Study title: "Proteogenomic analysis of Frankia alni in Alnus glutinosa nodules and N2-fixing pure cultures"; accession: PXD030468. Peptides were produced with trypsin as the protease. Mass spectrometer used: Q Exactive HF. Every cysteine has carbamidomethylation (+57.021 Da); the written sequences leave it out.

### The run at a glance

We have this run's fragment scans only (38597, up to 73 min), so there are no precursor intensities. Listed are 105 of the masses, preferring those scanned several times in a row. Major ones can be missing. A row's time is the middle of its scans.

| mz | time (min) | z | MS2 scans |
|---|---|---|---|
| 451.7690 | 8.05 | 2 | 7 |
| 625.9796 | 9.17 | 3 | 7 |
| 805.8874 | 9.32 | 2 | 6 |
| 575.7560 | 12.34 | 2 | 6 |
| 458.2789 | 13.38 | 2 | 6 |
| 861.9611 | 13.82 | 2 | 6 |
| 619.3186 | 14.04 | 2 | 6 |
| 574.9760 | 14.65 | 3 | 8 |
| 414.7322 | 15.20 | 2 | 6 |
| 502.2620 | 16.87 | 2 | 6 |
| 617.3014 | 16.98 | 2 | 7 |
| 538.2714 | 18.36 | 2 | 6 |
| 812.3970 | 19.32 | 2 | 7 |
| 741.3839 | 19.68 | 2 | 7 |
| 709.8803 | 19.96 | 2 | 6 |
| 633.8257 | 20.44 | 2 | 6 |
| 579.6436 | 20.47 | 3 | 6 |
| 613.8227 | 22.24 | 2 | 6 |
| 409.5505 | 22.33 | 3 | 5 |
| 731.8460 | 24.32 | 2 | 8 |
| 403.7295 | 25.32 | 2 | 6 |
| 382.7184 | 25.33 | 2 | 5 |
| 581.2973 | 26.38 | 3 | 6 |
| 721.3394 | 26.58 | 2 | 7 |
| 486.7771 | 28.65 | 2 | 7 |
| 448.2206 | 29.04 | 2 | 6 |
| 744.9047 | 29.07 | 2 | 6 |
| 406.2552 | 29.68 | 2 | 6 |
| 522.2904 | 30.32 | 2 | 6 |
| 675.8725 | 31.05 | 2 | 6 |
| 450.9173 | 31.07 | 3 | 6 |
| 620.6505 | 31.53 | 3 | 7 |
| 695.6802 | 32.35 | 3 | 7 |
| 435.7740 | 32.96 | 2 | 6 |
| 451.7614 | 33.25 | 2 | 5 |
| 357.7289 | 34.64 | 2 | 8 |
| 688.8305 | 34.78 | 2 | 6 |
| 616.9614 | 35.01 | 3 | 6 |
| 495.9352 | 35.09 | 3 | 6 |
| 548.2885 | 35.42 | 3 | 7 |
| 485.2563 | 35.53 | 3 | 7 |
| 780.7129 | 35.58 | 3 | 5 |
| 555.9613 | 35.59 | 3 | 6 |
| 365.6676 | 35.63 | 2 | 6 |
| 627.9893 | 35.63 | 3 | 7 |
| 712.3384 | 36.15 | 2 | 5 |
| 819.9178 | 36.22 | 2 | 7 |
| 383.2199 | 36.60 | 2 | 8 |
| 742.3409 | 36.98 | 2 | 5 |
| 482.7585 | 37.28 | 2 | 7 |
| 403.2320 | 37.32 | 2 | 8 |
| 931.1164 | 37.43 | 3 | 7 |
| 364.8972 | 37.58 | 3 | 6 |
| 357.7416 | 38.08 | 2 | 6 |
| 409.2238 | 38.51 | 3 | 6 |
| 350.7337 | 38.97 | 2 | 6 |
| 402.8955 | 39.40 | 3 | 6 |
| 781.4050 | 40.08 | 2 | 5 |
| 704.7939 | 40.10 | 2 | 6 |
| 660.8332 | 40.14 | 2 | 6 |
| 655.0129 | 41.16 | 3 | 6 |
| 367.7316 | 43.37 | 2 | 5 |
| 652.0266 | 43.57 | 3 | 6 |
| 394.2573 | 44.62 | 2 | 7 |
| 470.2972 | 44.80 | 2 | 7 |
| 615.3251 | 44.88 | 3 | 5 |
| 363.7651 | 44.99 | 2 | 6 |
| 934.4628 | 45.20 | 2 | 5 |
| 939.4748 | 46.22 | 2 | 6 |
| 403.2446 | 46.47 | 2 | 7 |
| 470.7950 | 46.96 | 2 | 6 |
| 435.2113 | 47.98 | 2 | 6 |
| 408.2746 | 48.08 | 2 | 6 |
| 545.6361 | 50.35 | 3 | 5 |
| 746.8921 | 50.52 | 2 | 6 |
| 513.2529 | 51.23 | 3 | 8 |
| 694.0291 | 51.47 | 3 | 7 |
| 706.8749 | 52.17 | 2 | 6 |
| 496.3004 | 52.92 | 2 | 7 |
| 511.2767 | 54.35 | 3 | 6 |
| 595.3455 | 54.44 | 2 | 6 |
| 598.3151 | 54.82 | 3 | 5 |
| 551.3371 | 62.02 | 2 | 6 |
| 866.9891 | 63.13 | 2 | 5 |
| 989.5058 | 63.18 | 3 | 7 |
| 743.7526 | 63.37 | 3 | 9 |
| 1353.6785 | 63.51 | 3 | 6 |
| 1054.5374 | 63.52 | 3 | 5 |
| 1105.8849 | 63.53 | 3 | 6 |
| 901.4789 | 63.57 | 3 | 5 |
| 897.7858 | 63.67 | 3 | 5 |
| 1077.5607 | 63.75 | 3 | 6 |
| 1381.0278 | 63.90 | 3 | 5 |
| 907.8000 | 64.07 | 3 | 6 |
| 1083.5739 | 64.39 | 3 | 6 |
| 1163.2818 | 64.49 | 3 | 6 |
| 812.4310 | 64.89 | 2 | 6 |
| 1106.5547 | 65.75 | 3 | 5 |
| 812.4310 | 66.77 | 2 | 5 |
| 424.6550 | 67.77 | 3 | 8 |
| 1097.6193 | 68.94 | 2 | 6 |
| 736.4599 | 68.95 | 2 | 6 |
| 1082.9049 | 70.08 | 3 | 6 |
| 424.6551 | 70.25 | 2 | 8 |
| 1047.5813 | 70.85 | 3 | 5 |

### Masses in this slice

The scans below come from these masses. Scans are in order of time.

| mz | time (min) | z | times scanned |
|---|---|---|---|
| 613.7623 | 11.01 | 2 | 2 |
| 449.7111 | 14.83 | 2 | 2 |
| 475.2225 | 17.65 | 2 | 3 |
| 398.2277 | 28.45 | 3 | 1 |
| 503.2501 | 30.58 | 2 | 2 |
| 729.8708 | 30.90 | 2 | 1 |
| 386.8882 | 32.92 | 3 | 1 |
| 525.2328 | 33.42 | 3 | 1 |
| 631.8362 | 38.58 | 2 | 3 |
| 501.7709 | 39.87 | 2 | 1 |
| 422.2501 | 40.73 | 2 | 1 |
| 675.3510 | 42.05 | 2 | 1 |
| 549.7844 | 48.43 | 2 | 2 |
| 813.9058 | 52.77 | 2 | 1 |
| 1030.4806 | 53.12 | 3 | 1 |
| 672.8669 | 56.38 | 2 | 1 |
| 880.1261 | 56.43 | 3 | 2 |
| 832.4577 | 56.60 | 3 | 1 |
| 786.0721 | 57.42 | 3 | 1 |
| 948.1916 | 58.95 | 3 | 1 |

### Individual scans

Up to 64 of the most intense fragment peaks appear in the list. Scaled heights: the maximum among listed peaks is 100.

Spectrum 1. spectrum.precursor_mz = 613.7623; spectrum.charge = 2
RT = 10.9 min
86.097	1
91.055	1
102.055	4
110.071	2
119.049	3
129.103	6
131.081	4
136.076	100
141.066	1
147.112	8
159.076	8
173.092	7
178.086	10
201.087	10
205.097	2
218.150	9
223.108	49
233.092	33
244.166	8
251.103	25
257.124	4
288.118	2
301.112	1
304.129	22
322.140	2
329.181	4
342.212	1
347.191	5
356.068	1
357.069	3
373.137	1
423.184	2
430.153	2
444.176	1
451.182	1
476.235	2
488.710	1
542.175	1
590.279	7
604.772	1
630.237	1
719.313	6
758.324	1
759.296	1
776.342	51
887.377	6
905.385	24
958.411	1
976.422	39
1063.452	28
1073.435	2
Marked peaks: nothing assigned
What it could be: unidentified

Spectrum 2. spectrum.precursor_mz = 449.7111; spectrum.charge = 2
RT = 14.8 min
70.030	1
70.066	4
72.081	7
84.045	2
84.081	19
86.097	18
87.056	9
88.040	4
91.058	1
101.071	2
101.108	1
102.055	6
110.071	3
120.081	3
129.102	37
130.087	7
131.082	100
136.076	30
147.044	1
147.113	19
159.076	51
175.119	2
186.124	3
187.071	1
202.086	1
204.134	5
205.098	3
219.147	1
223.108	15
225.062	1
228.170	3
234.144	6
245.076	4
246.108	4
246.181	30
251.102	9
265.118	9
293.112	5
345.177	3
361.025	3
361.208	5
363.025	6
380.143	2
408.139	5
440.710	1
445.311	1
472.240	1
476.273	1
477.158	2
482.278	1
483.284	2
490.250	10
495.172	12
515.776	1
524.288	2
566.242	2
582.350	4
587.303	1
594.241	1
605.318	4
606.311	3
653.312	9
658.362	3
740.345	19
Marked peaks:
147.113: y1
246.181: y2
361.208: y3
490.250: y4
653.312: y5
740.345: y6
159.076: b2
246.108: b3
129.102: y1-H2O
130.087: y1-NH3
228.170: y2-H2O
472.240: y4-H2O
131.082: a2
440.710: prec-H2O^2
223.108: internal SY-CO
245.076: internal ED
251.102: internal SY
265.118: internal YE-CO
293.112: internal YE
380.143: internal SYE
408.139: internal YED
495.172: internal SYED
72.081: imm V
84.045: imm E-H2O
84.081: imm K-NH3
88.040: imm D
101.108: imm K
102.055: imm E
136.076: imm Y
What it could be:
#1 SASYEDVK (0.99)

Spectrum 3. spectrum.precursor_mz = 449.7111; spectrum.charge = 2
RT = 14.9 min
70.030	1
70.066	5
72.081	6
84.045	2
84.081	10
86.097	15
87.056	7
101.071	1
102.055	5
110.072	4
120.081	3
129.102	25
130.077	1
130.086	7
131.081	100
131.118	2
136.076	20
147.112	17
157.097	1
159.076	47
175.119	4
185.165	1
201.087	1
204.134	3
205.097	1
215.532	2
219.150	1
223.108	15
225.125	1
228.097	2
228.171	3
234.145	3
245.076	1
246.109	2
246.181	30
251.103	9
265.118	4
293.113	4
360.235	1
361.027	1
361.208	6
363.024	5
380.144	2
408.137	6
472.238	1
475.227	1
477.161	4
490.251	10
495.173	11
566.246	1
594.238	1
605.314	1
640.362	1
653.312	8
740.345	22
The same precursor as scan 2 and at about the same time. Shared peaks include that scan's b2, b3, y1, y2, y3, y4, y5 and y6.
Marked peaks:
147.112: y1
246.181: y2
361.208: y3
490.251: y4
653.312: y5
740.345: y6
159.076: b2
246.109: b3
129.102: y1-H2O
130.086: y1-NH3
228.171: y2-H2O
472.238: y4-H2O
228.097: b3-H2O
131.081: a2
223.108: internal SY-CO
245.076: internal ED
251.103: internal SY
265.118: internal YE-CO
293.113: internal YE
380.144: internal SYE
408.137: internal YED
495.173: internal SYED
72.081: imm V
84.045: imm E-H2O
84.081: imm K-NH3
102.055: imm E
136.076: imm Y
What it could be:
#1 SASYEDVK (0.99)

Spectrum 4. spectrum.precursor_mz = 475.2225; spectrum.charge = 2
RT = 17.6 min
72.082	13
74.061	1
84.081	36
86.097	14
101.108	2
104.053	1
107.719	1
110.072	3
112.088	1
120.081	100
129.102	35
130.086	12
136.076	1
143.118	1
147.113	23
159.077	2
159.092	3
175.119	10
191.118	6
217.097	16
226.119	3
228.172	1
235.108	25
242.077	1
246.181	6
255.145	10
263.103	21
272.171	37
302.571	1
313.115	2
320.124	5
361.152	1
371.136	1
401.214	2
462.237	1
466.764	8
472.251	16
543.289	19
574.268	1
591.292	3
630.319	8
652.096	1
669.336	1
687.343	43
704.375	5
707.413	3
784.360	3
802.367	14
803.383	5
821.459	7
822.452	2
Marked peaks: nothing assigned
What it could be: unknown

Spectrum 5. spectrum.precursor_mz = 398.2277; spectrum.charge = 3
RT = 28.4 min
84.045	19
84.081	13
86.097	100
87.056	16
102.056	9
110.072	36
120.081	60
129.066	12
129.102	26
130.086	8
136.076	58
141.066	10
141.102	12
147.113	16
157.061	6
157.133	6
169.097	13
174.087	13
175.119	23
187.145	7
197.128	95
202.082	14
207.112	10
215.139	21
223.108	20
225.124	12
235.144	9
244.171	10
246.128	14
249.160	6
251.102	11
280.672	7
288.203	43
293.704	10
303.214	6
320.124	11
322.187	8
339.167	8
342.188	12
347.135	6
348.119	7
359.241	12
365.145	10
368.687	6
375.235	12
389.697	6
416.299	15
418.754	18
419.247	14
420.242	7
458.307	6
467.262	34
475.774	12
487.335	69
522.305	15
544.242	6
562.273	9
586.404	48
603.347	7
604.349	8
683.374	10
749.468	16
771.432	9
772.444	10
Marked peaks:
147.113: y1
303.214: y2
416.299: y3
487.335: y4
244.171: y4^2
586.404: y5
293.704: y5^2
749.468: y6
375.235: y6^2
418.754: y7^2
475.774: y8^2
129.102: y1-H2O
130.086: y1-NH3
467.262: y8-NH3^2
225.124: b2-H2O
339.167: b3-H2O
102.056: a1
215.139: a2
174.087: internal NS-CO
202.082: internal NS
223.108: internal SY-CO
251.102: internal SY
347.135: internal NSY-H2O
365.145: internal NSY
84.045: imm E-H2O
84.081: imm K-NH3
86.097: imm L/I
87.056: imm N
136.076: imm Y
What it could be:
#1 ELNSYVALRK (0.99)

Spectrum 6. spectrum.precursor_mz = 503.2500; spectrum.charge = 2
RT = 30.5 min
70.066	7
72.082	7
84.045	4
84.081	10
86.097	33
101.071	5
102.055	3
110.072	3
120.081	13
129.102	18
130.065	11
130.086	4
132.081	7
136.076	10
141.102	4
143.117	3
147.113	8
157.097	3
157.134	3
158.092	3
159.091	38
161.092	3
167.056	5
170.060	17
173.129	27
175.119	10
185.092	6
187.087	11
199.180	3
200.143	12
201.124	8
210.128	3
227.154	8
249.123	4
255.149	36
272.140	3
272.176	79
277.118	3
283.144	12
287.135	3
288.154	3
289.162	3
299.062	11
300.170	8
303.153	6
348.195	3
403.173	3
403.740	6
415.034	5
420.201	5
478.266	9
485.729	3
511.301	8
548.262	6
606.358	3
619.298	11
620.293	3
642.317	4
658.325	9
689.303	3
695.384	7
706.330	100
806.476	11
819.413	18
Marked peaks:
175.119: y1
289.162: y2
420.201: y3
548.262: y4
619.298: y5
706.330: y6
819.413: y7
300.170: b2
158.092: y1-NH3
403.173: y3-NH3
689.303: y6-NH3
272.176: a2
173.129: internal IS-CO
201.124: internal IS
287.135: internal SAQ
84.045: imm Q-NH3
86.097: imm L/I
101.071: imm Q
159.091: imm W
What it could be:
#1 WISAQMNR (0.99)

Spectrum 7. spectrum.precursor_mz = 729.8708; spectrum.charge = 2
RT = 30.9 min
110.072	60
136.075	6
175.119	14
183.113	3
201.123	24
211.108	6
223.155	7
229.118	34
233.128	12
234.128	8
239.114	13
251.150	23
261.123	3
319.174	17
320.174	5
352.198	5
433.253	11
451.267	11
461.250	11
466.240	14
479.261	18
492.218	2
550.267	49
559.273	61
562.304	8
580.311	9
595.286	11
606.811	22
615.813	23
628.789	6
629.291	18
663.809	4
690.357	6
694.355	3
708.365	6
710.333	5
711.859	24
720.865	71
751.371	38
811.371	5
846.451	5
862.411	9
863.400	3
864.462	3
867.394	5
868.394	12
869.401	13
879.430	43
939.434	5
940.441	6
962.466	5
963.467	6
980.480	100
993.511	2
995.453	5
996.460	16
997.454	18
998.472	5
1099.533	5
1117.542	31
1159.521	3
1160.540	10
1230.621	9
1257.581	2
Marked peaks:
175.119: y1
319.174: y3
466.240: y4
595.286: y5
694.355: y6
751.371: y7
879.430: y8
980.480: y9
1117.542: y10
559.273: y10^2
1230.621: y11
615.813: y11^2
229.118: b2
479.261: b4
580.311: b5
708.365: b6
864.462: b8
993.511: b9
862.411: y8-NH3
962.466: y9-H2O
963.467: y9-NH3
1099.533: y10-H2O
550.267: y10-H2O^2
606.811: y11-H2O^2
211.108: b2-H2O
461.250: b4-H2O
562.304: b5-H2O
690.357: b6-H2O
846.451: b8-H2O
201.123: a2
451.267: a4
720.865: prec-H2O^2
223.155: internal LH-CO
239.114: internal HT
251.150: internal LH
352.198: internal LHT
110.072: imm H
What it could be:
#1 EVLHTQGVEFGSR (0.99)

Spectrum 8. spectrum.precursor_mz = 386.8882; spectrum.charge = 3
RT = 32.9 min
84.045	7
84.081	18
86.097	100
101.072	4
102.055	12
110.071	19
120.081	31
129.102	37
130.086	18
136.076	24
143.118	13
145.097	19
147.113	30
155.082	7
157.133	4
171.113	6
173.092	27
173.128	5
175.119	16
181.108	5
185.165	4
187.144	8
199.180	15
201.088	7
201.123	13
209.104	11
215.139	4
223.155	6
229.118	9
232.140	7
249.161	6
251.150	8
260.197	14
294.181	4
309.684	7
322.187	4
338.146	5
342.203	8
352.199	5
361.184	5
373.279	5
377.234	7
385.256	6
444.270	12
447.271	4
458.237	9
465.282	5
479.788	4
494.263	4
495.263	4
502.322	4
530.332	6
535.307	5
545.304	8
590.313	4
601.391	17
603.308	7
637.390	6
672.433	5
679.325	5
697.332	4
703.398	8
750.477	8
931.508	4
Marked peaks:
147.113: y1
260.197: y2
373.279: y3
187.144: y3^2
637.390: y5
750.477: y6
444.270: y7^2
479.788: y8^2
201.088: b2
129.102: y1-H2O
130.086: y1-NH3
535.307: y9-H2O^2
173.092: a2
181.108: internal AH-CO
209.104: internal AH
215.139: internal TI
223.155: internal HL-CO
251.150: internal HL
322.187: internal AHL
338.146: internal EAH
84.045: imm E-H2O
84.081: imm K-NH3
86.097: imm L/I
102.055: imm E
110.071: imm H
136.076: imm Y
What it could be:
#1 AEAHLYTIIK (0.99)

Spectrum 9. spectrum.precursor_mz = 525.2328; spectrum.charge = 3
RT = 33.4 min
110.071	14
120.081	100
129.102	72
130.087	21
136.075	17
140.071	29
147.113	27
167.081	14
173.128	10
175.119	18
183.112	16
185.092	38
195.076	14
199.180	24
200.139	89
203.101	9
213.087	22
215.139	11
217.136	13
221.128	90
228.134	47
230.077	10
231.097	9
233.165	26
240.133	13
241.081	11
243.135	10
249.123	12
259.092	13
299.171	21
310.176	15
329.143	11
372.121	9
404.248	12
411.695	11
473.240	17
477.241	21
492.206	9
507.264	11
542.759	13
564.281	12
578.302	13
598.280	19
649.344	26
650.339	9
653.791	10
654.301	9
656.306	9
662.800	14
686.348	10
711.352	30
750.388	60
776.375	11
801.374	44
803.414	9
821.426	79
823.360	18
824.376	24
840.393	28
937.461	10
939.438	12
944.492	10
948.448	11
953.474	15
Marked peaks:
147.113: y1
404.248: y3
564.281: y4
711.352: y5
840.393: y6
953.474: y7
477.241: y7^2
542.759: y8^2
231.097: b2
129.102: y1-H2O
130.087: y1-NH3
823.360: y6-NH3
411.695: y6-H2O^2
598.280: y9-H2O^2
662.800: y10-H2O^2
213.087: b2-H2O
203.101: a2
120.081: imm F
What it could be:
#1 ETEEMLEFCKEK via the M+1 peak (0.90)

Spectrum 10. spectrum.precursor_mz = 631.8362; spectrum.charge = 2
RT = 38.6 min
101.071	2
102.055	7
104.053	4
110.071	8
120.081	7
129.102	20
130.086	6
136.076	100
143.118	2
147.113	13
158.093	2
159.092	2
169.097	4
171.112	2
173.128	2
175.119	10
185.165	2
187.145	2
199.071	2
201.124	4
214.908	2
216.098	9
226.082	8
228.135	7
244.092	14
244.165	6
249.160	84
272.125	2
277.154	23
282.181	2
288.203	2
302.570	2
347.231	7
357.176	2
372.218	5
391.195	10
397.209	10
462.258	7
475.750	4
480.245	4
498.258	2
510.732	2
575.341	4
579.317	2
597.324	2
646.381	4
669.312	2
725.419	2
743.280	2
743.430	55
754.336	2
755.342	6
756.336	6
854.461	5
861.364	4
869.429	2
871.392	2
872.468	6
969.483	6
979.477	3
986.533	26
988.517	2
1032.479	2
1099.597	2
Marked peaks:
147.113: y1
347.231: y3
462.258: y4
575.341: y5
646.381: y6
743.430: y7
372.218: y7^2
872.468: y8
986.533: y9
1099.597: y10
277.154: b2
391.195: b3
129.102: y1-H2O
130.086: y1-NH3
725.419: y7-H2O
854.461: y8-H2O
969.483: y9-NH3
249.160: a2
169.097: internal PA
173.128: internal TV-CO
201.124: internal TV
216.098: internal NE-CO
226.082: internal NE-H2O
228.135: internal LN
244.092: internal NE
282.181: internal PAI
357.176: internal LNE
397.209: internal PAID
498.258: internal PAIDT
597.324: internal PAIDTV
102.055: imm E
136.076: imm Y
What it could be:
#1 YLNEPAIDTVK (0.99)

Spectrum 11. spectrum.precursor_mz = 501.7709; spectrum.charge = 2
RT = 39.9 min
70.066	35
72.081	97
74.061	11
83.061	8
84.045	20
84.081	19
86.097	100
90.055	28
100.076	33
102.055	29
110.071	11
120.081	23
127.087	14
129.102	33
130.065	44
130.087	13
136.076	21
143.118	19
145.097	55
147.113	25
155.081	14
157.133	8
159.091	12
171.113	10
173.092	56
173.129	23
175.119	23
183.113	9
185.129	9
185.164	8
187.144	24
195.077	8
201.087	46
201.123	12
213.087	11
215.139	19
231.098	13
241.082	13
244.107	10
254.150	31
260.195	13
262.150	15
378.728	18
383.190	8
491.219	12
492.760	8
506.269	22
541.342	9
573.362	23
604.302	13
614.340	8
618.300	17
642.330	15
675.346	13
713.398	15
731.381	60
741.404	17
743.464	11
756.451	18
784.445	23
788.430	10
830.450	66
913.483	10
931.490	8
Marked peaks:
90.055: y1
618.300: y5
731.381: y6
830.450: y7
931.490: y8
173.092: b2
541.342: b5
784.445: b7
913.483: b8
201.087: y2-H2O
155.081: b2-H2O
254.150: b3-H2O
145.097: a2
756.451: a7
492.760: prec-H2O^2
173.129: internal TV-CO
183.113: internal TV-H2O
201.123: internal TV
244.107: internal GW
72.081: imm V
74.061: imm T
84.045: imm E-H2O
86.097: imm L/I
102.055: imm E
159.091: imm W
What it could be:
#1 ATVLRGWEA (0.99)

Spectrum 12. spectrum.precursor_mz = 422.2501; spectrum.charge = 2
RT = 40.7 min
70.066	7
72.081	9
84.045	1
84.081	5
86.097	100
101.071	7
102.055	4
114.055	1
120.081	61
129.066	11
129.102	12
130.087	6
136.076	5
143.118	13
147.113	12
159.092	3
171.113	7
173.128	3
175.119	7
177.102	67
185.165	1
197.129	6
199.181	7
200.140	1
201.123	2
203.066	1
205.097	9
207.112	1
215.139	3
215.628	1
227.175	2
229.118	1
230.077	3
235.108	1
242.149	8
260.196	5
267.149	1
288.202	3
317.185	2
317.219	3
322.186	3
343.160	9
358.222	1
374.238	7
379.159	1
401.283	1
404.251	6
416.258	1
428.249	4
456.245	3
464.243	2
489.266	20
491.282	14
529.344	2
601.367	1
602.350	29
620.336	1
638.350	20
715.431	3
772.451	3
Marked peaks:
147.113: y1
260.196: y2
374.238: y3
489.266: y4
602.350: y5
715.431: y6
358.222: y6^2
772.451: y7
129.066: b2
242.149: b3
129.102: y1-H2O
130.087: y1-NH3
101.071: a2
343.160: internal LDN
456.245: internal LLDN
84.081: imm K-NH3
86.097: imm L/I
What it could be:
#1 AGLLDNIK (0.95)

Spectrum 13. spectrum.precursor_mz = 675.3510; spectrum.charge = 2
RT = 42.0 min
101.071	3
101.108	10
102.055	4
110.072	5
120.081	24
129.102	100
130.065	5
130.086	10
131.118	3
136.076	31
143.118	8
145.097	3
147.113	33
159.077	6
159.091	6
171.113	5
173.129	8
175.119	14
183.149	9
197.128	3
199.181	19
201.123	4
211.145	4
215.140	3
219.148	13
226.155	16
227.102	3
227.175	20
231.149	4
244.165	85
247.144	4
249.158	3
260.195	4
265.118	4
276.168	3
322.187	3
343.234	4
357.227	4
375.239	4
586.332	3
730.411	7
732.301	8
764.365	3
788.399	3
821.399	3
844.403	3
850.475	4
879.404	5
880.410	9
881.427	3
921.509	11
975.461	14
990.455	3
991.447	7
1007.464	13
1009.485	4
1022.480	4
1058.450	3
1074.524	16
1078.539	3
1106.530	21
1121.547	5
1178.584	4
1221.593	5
Marked peaks:
147.113: y1
244.165: y2
343.234: y3
586.332: y5
975.461: y8
1074.524: y9
1221.593: y10
276.168: b2
375.239: b3
764.365: b6
1007.464: b8
1106.530: b9
129.102: y1-H2O
130.086: y1-NH3
226.155: y2-H2O
357.227: b3-H2O
101.108: a1
1078.539: a9
197.128: internal VP
219.148: internal FV-CO
247.144: internal FV
102.055: imm E
120.081: imm F
159.091: imm W
What it could be:
#1 KFVMEEGWVPK (0.99)

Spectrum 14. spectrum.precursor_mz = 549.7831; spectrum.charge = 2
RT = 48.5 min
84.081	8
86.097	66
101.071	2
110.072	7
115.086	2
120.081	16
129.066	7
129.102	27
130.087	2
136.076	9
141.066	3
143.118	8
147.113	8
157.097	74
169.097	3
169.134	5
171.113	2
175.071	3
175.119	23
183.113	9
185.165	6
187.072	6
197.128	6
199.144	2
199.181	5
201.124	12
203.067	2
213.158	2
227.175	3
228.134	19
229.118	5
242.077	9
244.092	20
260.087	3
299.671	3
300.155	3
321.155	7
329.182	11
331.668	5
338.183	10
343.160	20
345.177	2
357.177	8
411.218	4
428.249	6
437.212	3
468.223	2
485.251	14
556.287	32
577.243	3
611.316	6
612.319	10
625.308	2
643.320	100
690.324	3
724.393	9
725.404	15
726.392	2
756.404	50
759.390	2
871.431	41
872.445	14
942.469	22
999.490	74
Marked peaks:
175.119: y1
338.183: y2
485.251: y3
556.287: y4
643.320: y5
756.404: y6
871.431: y7
942.469: y8
999.490: y9
157.097: b2
228.134: b3
343.160: b4
321.155: y2-NH3
468.223: y3-NH3
625.308: y5-H2O
129.102: a2
101.071: internal GA-CO
129.066: internal GA
183.113: internal LS-H2O
187.072: internal AD
201.124: internal LS
229.118: internal DL
244.092: internal GAD
300.155: internal ADL
357.177: internal GADL
86.097: imm L/I
120.081: imm F
136.076: imm Y
What it could be:
#1 VGADLSAFYR (0.99)

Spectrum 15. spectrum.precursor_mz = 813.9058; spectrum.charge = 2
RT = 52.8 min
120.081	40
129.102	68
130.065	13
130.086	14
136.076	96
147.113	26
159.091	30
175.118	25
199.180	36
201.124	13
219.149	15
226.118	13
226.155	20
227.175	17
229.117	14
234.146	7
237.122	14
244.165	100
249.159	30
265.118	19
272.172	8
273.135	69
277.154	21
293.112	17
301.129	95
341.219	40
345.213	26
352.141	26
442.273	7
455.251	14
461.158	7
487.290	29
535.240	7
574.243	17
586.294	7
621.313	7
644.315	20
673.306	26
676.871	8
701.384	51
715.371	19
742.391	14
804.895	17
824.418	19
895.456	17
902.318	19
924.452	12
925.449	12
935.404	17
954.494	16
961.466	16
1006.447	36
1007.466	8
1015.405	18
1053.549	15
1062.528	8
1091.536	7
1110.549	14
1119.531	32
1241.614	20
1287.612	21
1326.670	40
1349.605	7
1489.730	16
Marked peaks: nothing assigned
What it could be: not identified

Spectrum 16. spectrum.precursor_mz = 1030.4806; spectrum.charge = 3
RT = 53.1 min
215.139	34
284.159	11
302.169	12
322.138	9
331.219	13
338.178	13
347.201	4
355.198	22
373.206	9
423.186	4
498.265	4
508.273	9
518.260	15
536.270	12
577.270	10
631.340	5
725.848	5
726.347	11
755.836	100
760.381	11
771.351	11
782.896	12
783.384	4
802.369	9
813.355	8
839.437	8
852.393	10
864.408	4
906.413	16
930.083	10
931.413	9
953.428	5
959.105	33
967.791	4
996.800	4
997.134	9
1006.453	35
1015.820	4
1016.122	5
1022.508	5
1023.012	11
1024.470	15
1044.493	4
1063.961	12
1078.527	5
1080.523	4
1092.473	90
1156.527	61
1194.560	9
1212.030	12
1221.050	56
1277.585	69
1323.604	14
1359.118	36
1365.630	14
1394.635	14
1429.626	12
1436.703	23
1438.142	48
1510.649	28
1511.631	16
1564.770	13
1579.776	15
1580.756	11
Marked peaks: nothing assigned
What it could be: not identified

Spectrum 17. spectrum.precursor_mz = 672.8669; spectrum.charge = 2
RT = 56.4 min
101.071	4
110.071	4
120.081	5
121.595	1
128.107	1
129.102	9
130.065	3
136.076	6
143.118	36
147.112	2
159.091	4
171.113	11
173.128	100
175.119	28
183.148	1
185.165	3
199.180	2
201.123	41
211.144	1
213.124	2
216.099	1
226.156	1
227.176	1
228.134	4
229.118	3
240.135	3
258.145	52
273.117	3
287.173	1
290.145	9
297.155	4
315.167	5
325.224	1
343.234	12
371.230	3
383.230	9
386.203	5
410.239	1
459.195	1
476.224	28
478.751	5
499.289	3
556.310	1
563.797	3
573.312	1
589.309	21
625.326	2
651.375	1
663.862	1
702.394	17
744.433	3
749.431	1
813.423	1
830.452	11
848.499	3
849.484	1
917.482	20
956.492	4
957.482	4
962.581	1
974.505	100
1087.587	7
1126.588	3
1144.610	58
Marked peaks:
175.119: y1
290.145: y2
476.224: y3
589.309: y4
702.394: y5
830.452: y6
917.482: y7
974.505: y8
1087.587: y9
1144.610: y10
201.123: b2
258.145: b3
371.230: b4
273.117: y2-NH3
459.195: y3-NH3
813.423: y6-NH3
956.492: y8-H2O
957.482: y8-NH3
478.751: y8-H2O^2
563.797: y10-H2O^2
240.135: b3-H2O
410.239: b5-H2O
625.326: b7-H2O
173.128: a2
343.234: a4
663.862: prec-H2O^2
143.118: internal IG-CO
171.113: internal IG
199.180: internal LI-CO
216.099: internal SQ
227.176: internal LI
228.134: internal GIG
315.167: internal GIGS
386.203: internal IGSQ
101.071: imm Q
159.091: imm W
What it could be:
#1 SIGIGSQLIWDR (0.99)

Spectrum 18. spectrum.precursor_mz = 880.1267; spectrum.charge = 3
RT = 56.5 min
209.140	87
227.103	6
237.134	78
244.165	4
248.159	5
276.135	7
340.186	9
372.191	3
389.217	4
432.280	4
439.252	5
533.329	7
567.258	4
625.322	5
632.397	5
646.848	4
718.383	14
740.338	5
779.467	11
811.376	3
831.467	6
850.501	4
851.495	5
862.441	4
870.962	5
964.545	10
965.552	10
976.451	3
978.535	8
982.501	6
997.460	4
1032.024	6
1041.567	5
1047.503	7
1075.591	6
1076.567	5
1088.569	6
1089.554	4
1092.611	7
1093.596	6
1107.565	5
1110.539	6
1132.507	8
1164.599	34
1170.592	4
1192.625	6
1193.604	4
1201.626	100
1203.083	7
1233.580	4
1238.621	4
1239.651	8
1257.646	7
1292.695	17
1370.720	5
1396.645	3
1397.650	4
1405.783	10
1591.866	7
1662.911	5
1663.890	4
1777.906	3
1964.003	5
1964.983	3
Marked peaks: nothing assigned
What it could be: none found

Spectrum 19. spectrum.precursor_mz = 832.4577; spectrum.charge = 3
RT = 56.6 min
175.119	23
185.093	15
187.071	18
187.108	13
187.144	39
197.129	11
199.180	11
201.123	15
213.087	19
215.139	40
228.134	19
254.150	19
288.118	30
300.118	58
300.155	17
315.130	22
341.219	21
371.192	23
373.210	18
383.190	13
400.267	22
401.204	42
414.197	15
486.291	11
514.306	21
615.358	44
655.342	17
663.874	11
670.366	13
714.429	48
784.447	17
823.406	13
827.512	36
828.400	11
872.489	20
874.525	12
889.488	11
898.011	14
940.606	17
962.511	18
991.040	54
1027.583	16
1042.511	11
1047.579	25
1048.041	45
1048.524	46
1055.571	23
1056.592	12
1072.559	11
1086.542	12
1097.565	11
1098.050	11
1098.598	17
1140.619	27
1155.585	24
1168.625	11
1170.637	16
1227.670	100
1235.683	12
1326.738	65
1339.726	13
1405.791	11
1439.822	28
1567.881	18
Marked peaks: nothing assigned
What it could be: no reliable match

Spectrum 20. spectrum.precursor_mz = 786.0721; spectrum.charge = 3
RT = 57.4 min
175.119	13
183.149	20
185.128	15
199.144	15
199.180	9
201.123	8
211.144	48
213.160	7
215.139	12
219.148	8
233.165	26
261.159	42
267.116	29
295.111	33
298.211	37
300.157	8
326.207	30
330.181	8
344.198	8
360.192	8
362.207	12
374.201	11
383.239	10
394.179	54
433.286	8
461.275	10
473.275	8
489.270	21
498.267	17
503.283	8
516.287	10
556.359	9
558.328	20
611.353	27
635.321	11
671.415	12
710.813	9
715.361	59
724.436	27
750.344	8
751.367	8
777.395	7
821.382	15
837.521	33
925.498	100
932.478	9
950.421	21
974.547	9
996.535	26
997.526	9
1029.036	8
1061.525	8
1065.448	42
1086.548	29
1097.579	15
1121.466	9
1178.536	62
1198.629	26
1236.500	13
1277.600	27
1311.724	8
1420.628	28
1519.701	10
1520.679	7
Marked peaks:
383.239: y3
498.267: y4
611.353: y5
724.436: y6
837.521: y7
777.395: y13^2
1029.036: y17^2
1086.548: y18^2
185.128: b2
300.157: b3
932.478: b8
1061.525: b9
1420.628: b12
710.813: b12^2
1519.701: b13
What it could be:
#1 AIDFSRLEEEDDVLLLDHVK (0.99)
Likely co-fragmented peptide: M[+15.9949]FVLDEADEMLSR [z=2] - y1 175.119, b2 295.111, b3 394.179, y5 635.321, y6 750.344, y7 821.382, y8 950.421, y9 1065.448, y10 1178.536, y11 1277.600

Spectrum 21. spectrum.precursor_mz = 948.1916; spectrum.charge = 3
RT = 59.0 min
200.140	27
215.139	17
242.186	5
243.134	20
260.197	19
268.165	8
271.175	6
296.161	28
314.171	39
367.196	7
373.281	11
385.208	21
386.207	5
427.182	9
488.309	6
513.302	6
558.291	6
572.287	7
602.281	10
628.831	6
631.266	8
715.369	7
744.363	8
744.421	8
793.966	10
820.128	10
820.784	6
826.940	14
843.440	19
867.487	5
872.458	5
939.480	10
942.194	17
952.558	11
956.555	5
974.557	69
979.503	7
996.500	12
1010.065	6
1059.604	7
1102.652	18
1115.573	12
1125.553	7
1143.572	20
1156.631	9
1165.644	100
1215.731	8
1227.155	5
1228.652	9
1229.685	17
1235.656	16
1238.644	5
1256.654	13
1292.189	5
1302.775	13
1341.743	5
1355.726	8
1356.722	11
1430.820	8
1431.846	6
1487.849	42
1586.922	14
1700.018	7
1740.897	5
Marked peaks: nothing assigned
What it could be: unassigned

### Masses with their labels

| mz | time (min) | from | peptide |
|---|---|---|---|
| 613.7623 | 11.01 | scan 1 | not assigned |
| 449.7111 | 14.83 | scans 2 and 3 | SASYEDVK |
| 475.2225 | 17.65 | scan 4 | not assigned |
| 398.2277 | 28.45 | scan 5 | ELNSYVALRK |
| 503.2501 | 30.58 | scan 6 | WISAQMNR |
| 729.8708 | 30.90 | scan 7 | EVLHTQGVEFGSR |
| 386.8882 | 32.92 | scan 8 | AEAHLYTIIK |
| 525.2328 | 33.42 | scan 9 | ETEEMLEFCKEK via the M+1 peak |
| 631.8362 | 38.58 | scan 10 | YLNEPAIDTVK |
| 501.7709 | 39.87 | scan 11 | ATVLRGWEA |
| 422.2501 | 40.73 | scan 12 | AGLLDNIK |
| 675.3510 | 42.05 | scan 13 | KFVMEEGWVPK |
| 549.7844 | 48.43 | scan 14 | VGADLSAFYR |
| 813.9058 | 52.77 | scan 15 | not assigned |
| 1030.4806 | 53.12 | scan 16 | not assigned |
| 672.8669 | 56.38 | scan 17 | SIGIGSQLIWDR |
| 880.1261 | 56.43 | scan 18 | not assigned |
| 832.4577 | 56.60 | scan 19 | not assigned |
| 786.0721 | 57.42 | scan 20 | AIDFSRLEEEDDVLLLDHVK |
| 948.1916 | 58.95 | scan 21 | not assigned |